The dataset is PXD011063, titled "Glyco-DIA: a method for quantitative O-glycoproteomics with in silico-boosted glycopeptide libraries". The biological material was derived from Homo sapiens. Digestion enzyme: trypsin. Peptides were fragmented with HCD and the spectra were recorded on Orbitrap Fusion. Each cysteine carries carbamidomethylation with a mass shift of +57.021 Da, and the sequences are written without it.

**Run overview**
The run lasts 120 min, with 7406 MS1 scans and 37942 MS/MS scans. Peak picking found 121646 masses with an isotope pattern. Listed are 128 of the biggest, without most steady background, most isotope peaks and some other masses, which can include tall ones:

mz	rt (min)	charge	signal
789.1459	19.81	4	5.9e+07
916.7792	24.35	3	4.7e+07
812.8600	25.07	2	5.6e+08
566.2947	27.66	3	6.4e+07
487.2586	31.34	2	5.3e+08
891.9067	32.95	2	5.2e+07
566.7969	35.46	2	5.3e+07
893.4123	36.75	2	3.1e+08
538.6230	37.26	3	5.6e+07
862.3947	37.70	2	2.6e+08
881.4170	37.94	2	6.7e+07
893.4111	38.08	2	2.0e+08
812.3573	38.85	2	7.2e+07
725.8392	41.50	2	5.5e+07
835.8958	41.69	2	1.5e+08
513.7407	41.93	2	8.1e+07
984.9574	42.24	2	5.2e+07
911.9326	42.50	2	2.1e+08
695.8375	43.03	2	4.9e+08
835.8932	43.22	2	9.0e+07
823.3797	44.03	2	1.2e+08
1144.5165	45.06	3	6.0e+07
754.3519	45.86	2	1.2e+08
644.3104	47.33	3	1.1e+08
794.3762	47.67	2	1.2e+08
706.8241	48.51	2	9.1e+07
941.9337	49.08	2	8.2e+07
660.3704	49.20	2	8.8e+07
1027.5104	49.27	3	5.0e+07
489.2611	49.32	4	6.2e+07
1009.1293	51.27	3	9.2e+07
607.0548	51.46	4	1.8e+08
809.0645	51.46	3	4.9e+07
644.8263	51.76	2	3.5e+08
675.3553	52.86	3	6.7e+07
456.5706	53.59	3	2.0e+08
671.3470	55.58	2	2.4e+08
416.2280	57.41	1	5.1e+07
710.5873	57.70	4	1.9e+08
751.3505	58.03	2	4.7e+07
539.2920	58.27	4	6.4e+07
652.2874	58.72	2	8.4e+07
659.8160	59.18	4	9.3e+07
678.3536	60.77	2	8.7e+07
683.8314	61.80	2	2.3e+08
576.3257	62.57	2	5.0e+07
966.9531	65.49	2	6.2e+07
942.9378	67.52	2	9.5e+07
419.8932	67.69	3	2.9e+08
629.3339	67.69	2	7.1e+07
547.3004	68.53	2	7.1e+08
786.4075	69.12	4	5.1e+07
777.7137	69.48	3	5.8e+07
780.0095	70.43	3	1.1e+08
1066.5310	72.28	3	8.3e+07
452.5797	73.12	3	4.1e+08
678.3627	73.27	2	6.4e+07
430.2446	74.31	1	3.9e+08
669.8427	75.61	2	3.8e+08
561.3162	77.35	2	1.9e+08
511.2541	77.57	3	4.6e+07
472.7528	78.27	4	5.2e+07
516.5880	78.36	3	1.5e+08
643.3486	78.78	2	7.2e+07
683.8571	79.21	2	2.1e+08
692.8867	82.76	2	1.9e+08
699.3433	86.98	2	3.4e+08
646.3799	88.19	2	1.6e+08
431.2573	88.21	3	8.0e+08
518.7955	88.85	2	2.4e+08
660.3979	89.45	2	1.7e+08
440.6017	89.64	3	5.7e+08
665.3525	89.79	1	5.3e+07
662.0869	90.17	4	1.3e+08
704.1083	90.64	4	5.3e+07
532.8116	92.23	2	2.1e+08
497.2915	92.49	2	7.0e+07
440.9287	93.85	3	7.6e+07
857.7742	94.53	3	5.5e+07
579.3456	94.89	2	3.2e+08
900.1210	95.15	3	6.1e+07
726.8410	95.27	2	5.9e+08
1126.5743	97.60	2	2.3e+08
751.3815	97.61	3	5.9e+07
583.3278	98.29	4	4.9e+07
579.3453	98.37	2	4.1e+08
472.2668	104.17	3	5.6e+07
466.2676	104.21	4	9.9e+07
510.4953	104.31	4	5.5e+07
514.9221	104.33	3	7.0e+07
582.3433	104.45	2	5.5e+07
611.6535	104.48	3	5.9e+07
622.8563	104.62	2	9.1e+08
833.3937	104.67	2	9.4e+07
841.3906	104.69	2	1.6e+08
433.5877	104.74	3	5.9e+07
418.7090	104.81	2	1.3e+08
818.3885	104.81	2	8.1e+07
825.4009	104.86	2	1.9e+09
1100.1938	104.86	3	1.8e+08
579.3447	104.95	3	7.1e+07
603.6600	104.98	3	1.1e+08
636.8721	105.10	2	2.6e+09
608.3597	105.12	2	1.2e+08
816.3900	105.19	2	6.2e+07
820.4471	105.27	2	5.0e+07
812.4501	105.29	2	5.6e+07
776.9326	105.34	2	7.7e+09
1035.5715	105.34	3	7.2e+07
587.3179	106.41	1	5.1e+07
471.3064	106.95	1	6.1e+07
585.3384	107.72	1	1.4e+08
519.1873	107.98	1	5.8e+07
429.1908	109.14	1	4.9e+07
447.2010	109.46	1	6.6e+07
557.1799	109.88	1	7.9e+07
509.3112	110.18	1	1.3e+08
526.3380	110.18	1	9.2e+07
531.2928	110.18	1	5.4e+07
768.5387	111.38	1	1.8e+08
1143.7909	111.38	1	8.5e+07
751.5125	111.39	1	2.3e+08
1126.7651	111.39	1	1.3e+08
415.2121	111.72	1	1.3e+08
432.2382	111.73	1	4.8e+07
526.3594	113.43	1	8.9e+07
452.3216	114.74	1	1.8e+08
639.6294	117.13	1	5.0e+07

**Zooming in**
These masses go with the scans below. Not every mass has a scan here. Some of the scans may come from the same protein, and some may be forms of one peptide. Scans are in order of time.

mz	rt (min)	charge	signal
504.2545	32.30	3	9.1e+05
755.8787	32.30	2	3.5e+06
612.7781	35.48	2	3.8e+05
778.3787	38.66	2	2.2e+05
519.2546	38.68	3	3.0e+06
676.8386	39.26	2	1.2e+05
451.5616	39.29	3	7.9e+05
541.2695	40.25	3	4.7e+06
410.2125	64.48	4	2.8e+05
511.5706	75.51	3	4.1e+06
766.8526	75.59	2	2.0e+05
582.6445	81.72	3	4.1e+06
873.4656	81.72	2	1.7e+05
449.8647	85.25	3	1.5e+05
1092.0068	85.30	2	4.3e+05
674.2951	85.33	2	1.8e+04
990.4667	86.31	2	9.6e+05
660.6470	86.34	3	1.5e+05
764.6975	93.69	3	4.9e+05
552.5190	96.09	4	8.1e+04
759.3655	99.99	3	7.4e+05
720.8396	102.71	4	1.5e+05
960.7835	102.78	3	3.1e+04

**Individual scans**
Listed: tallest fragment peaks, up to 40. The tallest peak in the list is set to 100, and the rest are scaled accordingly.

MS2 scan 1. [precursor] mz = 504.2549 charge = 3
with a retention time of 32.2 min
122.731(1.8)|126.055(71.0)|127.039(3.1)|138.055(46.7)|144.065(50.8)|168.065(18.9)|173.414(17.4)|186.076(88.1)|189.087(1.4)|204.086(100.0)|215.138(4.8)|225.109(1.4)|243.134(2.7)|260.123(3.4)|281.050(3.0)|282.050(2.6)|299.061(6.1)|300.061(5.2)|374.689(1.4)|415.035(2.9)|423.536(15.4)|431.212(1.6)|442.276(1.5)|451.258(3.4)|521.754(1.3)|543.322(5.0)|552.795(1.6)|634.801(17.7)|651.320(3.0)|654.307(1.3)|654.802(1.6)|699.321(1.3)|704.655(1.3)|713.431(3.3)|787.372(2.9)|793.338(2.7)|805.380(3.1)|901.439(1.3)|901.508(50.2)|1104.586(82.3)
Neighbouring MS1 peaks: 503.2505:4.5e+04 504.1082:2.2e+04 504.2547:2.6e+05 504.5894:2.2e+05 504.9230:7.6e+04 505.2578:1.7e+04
Peak identities:
* 138.06 = HexNAc fragment oxonium
* 144.07 = HexNAc fragment oxonium
* 168.07 = HexNAc-2H2O oxonium
* 186.08 = HexNAc-H2O oxonium
* 189.09 = b2
* 204.09 = HexNAc oxonium
* 260.12 = b3
* 442.28 = y4
* 451.26 = Y0^2+
* 543.32 = y5
* 552.80 = Y1^2+
* 713.43 = y7
* 901.51 = Y0
* 1104.59 = Y1
Peptide: TSAVTPAVR with O-linked sugar of composition HexNAc3 (+609.238 Da); the site is not settled, probability 0.90

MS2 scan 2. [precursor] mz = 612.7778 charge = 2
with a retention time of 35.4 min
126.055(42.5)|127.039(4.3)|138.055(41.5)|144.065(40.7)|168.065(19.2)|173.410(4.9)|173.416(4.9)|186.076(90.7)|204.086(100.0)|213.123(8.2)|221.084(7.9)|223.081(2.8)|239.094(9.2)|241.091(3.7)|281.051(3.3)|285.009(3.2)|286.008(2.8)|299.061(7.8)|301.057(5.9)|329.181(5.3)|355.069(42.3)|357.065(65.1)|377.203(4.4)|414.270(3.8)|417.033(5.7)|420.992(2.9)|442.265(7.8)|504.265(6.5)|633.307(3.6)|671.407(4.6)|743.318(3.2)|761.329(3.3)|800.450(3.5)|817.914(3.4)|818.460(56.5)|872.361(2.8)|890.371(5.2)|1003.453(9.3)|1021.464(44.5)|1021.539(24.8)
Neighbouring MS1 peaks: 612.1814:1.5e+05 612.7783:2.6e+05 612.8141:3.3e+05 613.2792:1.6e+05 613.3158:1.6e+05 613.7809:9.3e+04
Peak identities:
* 138.06 = HexNAc fragment oxonium
* 144.07 = HexNAc fragment oxonium
* 168.07 = HexNAc-2H2O oxonium
* 186.08 = HexNAc-H2O oxonium
* 204.09 = HexNAc oxonium
* 329.18 = int. AEK
* 504.27 = y4
* 633.31 = y5
* 743.32 = b7-H2O
* 761.33 = b7
* 872.36 = b8-H2O
* 890.37 = b8
* 1021.46 = Y0
Peptide: ESTAEKDEL, carrying O-linked sugar of composition HexNAc1 (+203.079 Da) at an undetermined site, probability 0.90

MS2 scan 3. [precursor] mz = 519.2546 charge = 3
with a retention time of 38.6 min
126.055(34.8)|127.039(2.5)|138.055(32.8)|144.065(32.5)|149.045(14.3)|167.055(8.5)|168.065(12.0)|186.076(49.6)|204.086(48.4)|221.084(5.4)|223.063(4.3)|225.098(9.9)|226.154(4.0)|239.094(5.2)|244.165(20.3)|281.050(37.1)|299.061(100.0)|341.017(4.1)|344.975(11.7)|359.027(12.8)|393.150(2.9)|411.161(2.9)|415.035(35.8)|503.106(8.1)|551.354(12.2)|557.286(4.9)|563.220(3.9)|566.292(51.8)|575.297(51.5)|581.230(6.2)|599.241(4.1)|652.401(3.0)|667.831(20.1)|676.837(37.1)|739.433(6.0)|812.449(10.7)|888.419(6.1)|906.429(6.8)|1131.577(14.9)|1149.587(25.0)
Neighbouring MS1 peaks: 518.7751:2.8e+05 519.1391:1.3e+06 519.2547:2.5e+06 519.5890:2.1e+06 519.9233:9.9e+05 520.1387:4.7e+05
Peak identities:
* 138.06 = HexNAc fragment oxonium
* 144.07 = HexNAc fragment oxonium
* 168.07 = HexNAc-2H2O oxonium
* 186.08 = HexNAc-H2O oxonium
* 204.09 = HexNAc oxonium
* 225.10 = int. HS
* 226.15 = y2-H2O
* 244.17 = y2
* 393.15 = b4-H2O
* 411.16 = b4
* 551.35 = y5
* 575.30 = Y0^2+
* 581.23 = b6-H2O
* 599.24 = b6
* 652.40 = y6
* 676.84 = Y1^2+
* 739.43 = y7
* 888.42 = b9-H2O
* 906.43 = b9
* 1149.59 = Y0
Peptide: ESGHSTPPLPK with O-linked sugar of composition HexNAc2 (+406.159 Da); the site is not settled, probability 0.90

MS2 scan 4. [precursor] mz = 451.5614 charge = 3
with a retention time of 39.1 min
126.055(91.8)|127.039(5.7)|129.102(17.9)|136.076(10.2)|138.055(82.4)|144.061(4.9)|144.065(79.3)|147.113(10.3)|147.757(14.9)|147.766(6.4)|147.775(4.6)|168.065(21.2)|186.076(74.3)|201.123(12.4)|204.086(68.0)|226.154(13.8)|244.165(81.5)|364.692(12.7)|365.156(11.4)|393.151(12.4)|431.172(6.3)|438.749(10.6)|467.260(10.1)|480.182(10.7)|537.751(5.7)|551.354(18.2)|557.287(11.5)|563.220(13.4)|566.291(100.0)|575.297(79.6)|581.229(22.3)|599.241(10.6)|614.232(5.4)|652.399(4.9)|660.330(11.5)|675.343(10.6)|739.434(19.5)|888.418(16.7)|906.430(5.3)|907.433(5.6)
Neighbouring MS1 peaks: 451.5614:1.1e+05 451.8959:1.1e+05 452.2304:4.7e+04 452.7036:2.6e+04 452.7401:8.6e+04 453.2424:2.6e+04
Peak identities:
* 129.10 = y1-H2O
* 138.06 = HexNAc fragment oxonium
* 144.07 = HexNAc fragment oxonium
* 147.11 = y1
* 168.07 = HexNAc-2H2O oxonium
* 186.08 = HexNAc-H2O oxonium
* 204.09 = HexNAc oxonium
* 226.15 = y2-H2O
* 244.17 = y2
* 393.15 = b4-H2O
* 438.75 = y8^2+
* 467.26 = y9^2+
* 480.18 = b5-H2O
* 551.35 = y5
* 575.30 = Y0^2+
* 581.23 = b6-H2O
* 599.24 = b6
* 652.40 = y6
* 739.43 = y7
* 888.42 = b9-H2O
* 906.43 = b9
* 907.43 = b9 isotope
Peptide: ESGHSTPPLPK + O-linked sugar of composition HexNAc1 (+203.079 Da) (site open), probability 0.90

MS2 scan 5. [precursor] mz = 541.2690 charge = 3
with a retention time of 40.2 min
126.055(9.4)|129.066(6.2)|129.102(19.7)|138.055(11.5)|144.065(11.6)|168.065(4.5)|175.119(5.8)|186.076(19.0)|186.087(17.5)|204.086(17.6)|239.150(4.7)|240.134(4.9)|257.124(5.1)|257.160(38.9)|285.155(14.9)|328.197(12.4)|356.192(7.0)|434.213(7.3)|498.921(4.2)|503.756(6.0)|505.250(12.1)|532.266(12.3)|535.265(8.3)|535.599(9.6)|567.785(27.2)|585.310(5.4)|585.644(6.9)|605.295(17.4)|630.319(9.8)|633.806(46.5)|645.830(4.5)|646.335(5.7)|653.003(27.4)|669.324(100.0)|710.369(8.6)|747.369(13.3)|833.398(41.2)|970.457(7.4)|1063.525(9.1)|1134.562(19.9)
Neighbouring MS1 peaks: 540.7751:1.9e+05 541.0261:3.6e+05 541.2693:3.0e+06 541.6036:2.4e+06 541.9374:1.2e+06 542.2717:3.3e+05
Peak identities: no ion series assigned
Peptide: unassigned

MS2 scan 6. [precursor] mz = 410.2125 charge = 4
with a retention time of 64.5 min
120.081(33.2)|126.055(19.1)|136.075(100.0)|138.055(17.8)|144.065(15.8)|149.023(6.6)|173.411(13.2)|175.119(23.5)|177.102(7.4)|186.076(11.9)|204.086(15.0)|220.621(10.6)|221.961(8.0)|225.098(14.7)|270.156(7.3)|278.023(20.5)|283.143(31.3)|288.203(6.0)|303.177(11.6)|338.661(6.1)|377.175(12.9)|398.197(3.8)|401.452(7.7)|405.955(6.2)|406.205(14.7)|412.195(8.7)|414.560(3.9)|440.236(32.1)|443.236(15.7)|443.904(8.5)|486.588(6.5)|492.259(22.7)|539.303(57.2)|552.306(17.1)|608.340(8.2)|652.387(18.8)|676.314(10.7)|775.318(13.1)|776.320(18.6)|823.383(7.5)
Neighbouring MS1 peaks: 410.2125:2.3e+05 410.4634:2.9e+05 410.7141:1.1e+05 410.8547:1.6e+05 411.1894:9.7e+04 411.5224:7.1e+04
Peak identities:
* 120.08 = Imm-F
* 136.08 = Imm-Y
* 175.12 = y1
* 220.62 = y3^2+
* 225.10 = int. SH
* 270.16 = y4^2+
* 283.14 = a2
* 303.18 = y2
* 405.96 = parent-NH3^4+
* 440.24 = y3
* 443.24 = y11^3+
* 492.26 = y12^3+
* 539.30 = y4
* 552.31 = y9^2+
* 652.39 = y5
Peptide: YFSHHSNLIVHQR, probability 0.99

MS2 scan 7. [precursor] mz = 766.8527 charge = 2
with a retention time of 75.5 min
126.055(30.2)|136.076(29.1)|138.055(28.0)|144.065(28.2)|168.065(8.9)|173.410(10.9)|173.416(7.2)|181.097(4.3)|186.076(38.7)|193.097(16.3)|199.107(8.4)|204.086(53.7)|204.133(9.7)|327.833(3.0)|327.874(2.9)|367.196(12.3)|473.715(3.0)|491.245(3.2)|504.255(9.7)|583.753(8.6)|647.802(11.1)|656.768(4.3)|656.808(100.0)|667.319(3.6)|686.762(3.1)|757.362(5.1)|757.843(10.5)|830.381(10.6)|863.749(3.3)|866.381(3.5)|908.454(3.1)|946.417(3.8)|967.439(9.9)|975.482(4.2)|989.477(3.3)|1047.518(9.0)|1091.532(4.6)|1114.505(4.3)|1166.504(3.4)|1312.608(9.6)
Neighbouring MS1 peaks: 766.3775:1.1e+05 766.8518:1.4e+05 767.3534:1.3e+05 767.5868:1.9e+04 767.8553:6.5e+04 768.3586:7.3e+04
Peak identities:
* 136.08 = Imm-Y
* 181.10 = int. PT-H2O
* 193.10 = a2
* 199.11 = int. PT
* 204.13 = y2
* 367.20 = y3
* 504.26 = y4
* 583.75 = b9^2+
* 647.80 = y10-H2O^2+
* 656.81 = y10^2+
* 667.32 = y5
* 757.84 = parent-H2O^2+
* 830.38 = y6
* 866.38 = b7
* 967.44 = y7
* 1114.51 = y8
* 1166.50 = b9
* 1312.61 = y10
Peptide: GYPTFHYYHYGK, probability 0.99

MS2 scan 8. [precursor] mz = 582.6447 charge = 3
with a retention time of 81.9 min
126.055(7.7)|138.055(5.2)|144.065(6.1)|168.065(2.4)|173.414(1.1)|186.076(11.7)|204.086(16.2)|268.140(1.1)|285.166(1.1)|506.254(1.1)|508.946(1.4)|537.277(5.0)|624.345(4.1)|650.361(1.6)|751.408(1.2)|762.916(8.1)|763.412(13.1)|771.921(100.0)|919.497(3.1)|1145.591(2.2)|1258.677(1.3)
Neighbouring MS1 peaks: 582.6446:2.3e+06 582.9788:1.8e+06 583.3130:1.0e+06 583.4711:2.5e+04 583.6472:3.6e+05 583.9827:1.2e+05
Peak identities:
* 138.06 = HexNAc fragment oxonium
* 144.07 = HexNAc fragment oxonium
* 168.07 = HexNAc-2H2O oxonium
* 186.08 = HexNAc-H2O oxonium
* 204.09 = HexNAc oxonium
* 268.14 = b2-NH3
* 285.17 = b2
* 537.28 = y5
* 624.35 = b5
* 650.36 = y6
* 751.41 = y7
* 771.92 = Y0^2+
* 919.50 = y9
* 1145.59 = y11
* 1258.68 = y12
Peptide: QRLPEPATLGFSAR with O-linked sugar of composition HexNAc1 (+203.079 Da) (unlocalised), probability 0.90

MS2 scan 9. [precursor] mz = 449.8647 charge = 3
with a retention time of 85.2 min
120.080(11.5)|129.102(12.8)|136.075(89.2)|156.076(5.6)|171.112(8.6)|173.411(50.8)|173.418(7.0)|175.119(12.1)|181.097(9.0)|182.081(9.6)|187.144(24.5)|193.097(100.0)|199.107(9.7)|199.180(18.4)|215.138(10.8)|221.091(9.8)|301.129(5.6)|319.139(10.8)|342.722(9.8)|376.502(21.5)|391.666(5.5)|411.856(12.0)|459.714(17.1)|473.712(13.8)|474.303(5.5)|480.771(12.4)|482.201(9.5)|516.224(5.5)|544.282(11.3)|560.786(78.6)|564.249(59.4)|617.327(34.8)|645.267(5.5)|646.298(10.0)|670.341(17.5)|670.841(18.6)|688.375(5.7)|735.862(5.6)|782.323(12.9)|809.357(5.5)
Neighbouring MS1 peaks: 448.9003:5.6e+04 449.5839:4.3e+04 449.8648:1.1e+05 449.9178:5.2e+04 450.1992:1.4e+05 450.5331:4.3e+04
Against scan 7, the neutral mass is about 185.12 Da lighter. Shifted by that mass: that scan's y3 to 182.08 (y1 here), y4 to 319.14 (y2 here), y5 to 482.20 (y3 here), y6 to 645.27 (y4 here), y7 to 782.32 (y5 here).
Peak identities:
* 120.08 = Imm-F
* 136.08 = Imm-Y
* 171.11 = int. PT-CO
* 181.10 = int. PT-H2O
* 182.08 = y1
* 193.10 = a2
* 199.11 = int. PT
* 221.09 = b2
* 301.13 = y2-H2O
* 319.14 = y2
* 376.50 = y8^3+
* 391.67 = y5^2+
* 482.20 = y3
* 564.25 = y8^2+
* 645.27 = y4
* 646.30 = int. PTFHY
* 782.32 = y5
* 809.36 = int. PTFHYY
Peptide: GYPTFHYYHY, probability 0.99

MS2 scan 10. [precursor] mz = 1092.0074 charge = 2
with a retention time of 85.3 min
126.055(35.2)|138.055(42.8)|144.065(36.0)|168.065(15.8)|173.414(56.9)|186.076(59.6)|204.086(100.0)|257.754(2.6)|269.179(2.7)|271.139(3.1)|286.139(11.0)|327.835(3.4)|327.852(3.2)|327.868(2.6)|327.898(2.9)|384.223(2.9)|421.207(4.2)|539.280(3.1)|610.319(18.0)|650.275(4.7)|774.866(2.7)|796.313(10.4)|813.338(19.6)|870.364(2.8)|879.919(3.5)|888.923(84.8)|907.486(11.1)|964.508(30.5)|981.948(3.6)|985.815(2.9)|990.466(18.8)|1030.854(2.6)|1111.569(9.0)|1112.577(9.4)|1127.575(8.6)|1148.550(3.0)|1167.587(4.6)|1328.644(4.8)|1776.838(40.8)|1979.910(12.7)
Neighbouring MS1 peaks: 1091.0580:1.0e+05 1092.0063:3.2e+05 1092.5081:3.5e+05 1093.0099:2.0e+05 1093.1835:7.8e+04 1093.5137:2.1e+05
Peak identities:
* 138.06 = HexNAc fragment oxonium
* 144.07 = HexNAc fragment oxonium
* 168.07 = HexNAc-2H2O oxonium
* 186.08 = HexNAc-H2O oxonium
* 204.09 = HexNAc oxonium
* 286.14 = b3
* 421.21 = int. LGYS
* 539.28 = y4
* 610.32 = y5
* 650.28 = b6
* 774.87 = y14^2+
* 796.31 = b7-NH3
* 813.34 = b7
* 870.36 = b8
* 888.92 = Y0^2+
* 907.49 = y8
* 964.51 = y9
* 990.47 = Y1^2+
* 1127.58 = y10
* 1328.64 = y12
* 1776.84 = Y0
* 1979.91 = Y1
Peptide: DLGYSNYGPSIAYQTK and O-linked sugar of composition HexNAc2 (+406.159 Da), position not fixed by the fragments, probability 0.90

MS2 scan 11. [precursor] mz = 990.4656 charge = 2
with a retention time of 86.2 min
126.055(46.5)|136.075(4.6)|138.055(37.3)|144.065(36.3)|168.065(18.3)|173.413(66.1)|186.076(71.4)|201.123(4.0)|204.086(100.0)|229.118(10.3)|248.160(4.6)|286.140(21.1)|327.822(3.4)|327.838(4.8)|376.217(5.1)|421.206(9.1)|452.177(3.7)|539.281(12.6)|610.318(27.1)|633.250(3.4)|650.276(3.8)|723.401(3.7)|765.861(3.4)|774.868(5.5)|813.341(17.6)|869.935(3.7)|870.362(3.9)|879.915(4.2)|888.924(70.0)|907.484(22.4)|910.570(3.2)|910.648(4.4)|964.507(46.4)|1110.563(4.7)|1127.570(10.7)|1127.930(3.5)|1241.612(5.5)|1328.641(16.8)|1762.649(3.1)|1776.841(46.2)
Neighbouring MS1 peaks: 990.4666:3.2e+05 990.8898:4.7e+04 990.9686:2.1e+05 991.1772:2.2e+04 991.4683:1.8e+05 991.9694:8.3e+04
Peak identities:
* 136.08 = Imm-Y
* 138.06 = HexNAc fragment oxonium
* 144.07 = HexNAc fragment oxonium
* 168.07 = HexNAc-2H2O oxonium
* 186.08 = HexNAc-H2O oxonium
* 201.12 = a2
* 204.09 = HexNAc oxonium
* 229.12 = b2
* 248.16 = y2
* 286.14 = b3
* 376.22 = y3
* 421.21 = int. LGYS
* 539.28 = y4
* 610.32 = y5
* 633.25 = b6-NH3
* 650.28 = b6
* 723.40 = y6
* 765.86 = y14-H2O^2+
* 774.87 = y14^2+
* 813.34 = b7
* 870.36 = b8
* 888.92 = Y0^2+
* 907.48 = y8
* 964.51 = y9
* 1127.57 = y10
* 1241.61 = y11
* 1328.64 = y12
* 1776.84 = Y0
Peptide: DLGYSNYGPSIAYQTK and O-linked sugar of composition HexNAc1 (+203.079 Da), position not fixed by the fragments, probability 0.90

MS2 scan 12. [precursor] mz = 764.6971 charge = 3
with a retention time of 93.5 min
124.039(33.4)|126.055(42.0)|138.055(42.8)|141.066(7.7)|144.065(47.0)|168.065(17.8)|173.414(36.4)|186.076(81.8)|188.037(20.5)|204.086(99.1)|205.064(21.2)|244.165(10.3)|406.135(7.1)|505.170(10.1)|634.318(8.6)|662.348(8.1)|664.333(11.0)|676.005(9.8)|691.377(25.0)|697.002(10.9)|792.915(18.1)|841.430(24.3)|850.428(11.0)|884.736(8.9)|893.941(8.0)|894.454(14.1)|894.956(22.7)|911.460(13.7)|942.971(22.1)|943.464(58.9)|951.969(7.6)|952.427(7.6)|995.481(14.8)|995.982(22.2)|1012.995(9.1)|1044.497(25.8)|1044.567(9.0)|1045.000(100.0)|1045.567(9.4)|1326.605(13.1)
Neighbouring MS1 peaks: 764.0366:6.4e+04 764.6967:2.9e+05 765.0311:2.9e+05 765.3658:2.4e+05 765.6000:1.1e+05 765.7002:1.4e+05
Peak identities: no ion series assigned
Peptide: unknown

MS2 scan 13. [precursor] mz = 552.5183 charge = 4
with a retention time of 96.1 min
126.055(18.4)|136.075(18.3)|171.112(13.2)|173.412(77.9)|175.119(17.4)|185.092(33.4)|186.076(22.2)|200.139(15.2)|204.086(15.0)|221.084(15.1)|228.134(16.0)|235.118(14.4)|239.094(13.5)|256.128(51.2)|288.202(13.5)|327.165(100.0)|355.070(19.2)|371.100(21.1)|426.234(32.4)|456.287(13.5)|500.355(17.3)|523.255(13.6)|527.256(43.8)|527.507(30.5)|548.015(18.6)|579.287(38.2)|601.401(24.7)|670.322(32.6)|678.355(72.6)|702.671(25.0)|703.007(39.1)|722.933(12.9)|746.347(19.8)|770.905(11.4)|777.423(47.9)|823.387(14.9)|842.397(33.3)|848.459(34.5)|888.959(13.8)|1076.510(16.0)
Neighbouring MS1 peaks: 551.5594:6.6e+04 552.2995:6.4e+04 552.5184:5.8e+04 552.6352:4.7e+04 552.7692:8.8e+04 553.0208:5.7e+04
Peak identities:
* 136.08 = Imm-Y
* 171.11 = a2
* 327.17 = b4
* 527.26 = y18^4+
* 527.51 = y18^4+ isotope
* 548.02 = parent-H2O^4+
* 670.32 = y17^3+
* 702.67 = y18^3+
* 703.01 = y18^3+ isotope
* 842.40 = y7
* 1076.51 = y9
Peptide: TPAGHVYEYIPHPLGHMCK, probability 0.90

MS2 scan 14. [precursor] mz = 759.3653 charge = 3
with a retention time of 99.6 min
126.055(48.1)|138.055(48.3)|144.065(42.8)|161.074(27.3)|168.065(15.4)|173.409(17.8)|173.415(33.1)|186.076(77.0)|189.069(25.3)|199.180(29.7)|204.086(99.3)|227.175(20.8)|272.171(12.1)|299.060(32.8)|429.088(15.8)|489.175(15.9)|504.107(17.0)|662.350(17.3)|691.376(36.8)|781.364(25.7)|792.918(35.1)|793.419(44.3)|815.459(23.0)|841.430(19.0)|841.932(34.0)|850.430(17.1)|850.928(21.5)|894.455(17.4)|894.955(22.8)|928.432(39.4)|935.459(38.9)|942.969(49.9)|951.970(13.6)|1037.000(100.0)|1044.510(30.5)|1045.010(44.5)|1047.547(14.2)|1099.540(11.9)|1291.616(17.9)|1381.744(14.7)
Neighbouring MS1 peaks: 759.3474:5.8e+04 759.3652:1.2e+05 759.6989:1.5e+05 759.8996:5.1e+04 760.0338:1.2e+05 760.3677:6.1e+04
Peak identities: no ion series assigned
Peptide: no reliable match

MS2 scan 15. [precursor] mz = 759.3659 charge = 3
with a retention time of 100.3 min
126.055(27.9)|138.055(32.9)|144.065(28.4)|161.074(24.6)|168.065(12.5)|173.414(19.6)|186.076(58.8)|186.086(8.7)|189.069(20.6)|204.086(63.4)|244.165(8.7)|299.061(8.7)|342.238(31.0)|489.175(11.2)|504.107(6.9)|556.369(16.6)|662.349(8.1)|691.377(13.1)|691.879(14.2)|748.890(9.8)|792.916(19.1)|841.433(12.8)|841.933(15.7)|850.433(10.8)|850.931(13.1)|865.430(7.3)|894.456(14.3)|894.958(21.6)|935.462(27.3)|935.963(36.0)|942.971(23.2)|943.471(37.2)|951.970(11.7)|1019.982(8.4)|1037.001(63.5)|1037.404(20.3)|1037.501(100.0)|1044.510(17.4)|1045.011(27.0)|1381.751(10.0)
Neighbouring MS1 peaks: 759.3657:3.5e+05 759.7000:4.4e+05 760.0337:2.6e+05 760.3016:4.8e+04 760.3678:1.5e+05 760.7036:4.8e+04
Peak identities: no ion series assigned
Peptide: none found

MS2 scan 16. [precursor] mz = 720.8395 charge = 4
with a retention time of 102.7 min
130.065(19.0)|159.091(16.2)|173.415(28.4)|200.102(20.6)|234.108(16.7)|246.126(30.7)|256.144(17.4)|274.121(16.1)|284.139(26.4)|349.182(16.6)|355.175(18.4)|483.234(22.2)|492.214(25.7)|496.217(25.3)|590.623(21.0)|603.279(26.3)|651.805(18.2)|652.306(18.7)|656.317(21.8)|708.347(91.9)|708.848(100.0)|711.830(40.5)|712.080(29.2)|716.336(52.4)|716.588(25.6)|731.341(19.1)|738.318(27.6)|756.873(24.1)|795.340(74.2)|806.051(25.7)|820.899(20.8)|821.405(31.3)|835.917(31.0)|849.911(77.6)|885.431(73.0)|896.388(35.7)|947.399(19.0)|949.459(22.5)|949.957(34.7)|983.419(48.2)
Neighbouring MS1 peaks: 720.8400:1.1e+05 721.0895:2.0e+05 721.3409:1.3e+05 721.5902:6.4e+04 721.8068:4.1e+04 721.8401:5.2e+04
Peak identities:
* 159.09 = Imm-W
* 200.10 = int. AQ
* 246.13 = a2
* 256.14 = int. PW-CO
* 274.12 = b2
* 284.14 = int. PW
* 349.18 = y3
* 355.18 = int. PWA
* 483.23 = int. PWAQ
* 492.21 = y9^2+
* 496.22 = y4
* 590.62 = b14^3+
* 603.28 = b9^2+
* 651.81 = b10^2+
* 652.31 = b10^2+ isotope
* 656.32 = b5-H2O
* 708.35 = b11^2+
* 708.85 = b11^2+ isotope
* 716.34 = parent-H2O^4+
* 716.59 = parent-H2O^4+ isotope
* 731.34 = y7-CH4SO
* 738.32 = y6
* 756.87 = b12^2+
* 795.34 = y7
* 849.91 = b13^2+
* 885.43 = b14^2+
* 896.39 = y8
* 949.46 = b15^2+
* 949.96 = b15^2+ isotope
* 983.42 = y9
Peptide: CILTWHHQEPLPWAQSTGNQM(ox)SSR, probability 0.99

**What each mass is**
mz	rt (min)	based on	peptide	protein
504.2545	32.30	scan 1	TSAVTPAVR with O-linked sugar of composition HexNAc3 (+609.238 Da) (unlocalised)	SLITRK5
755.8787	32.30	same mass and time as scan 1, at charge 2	TSAVTPAVR with O-linked sugar of composition HexNAc3 (+609.238 Da); the site is not settled	SLITRK5
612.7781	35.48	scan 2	ESTAEKDEL with O-linked sugar of composition HexNAc1 (+203.079 Da); the site is not settled	HSP90B1 (or a close relative)
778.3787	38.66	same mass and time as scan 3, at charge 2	ESGHSTPPLPK + O-linked sugar of composition HexNAc2 (+406.159 Da) (site open)	NPDC1
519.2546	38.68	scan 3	ESGHSTPPLPK with O-linked sugar of composition HexNAc2 (+406.159 Da); the site is not settled	NPDC1
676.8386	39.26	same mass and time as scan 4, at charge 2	ESGHSTPPLPK with O-linked sugar of composition HexNAc1 (+203.079 Da); the site is not settled	NPDC1
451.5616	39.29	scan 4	ESGHSTPPLPK + O-linked sugar of composition HexNAc1 (+203.079 Da) (site open)	NPDC1
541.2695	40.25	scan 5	unknown	-
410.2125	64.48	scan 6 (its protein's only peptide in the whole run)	YFSHHSNLIVHQR	ZNF134 (rests on one peptide)
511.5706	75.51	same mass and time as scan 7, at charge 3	GYPTFHYYHYGK	PDIA5
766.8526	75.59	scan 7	GYPTFHYYHYGK	PDIA5
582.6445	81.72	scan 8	QRLPEPATLGFSAR with O-linked sugar of composition HexNAc1 (+203.079 Da); the site is not settled	NPDC1
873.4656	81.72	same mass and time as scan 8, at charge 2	QRLPEPATLGFSAR with O-linked sugar of composition HexNAc1 (+203.079 Da) (unlocalised)	NPDC1
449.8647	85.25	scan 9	GYPTFHYYHY	PDIA5
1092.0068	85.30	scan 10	DLGYSNYGPSIAYQTK with O-linked sugar of composition HexNAc2 (+406.159 Da); the site is not settled	SLITRK5
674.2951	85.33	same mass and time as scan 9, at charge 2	GYPTFHYYHY	PDIA5
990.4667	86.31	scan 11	DLGYSNYGPSIAYQTK plus O-linked sugar of composition HexNAc1 (+203.079 Da), site not determined	SLITRK5
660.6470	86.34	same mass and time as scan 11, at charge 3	DLGYSNYGPSIAYQTK + O-linked sugar of composition HexNAc1 (+203.079 Da) (site open)	SLITRK5
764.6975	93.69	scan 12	unknown	-
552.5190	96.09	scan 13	TPAGHVYEYIPHPLGHMCK	SLITRK5
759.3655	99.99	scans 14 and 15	unknown	-
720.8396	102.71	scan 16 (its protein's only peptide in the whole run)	CILTWHHQEPLPWAQSTGNQM(ox)SSR	GPHN (rests on one peptide)
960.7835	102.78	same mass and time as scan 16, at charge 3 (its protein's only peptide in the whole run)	CILTWHHQEPLPWAQSTGNQM(ox)SSR	GPHN (rests on one peptide)

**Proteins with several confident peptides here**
- Scans 1, 10, 11 and 13: 3 peptides of SLIT and NTRK-like protein 5 (SLITRK5, O94991). These scans cover residues 352-367, 634-642 and 743-761 of its 958 residues.
- Scans 3, 4 and 8: 2 peptides of Neural proliferation differentiation and control protein 1 (NPDC1, Q9NQX5). These scans cover residues 110-120 and 123-136 of its 325 residues.
- Scans 7 and 9: 2 peptides of Protein disulfide-isomerase A5 (PDIA5, Q14554). These scans cover residues 472-483 of its 519 residues.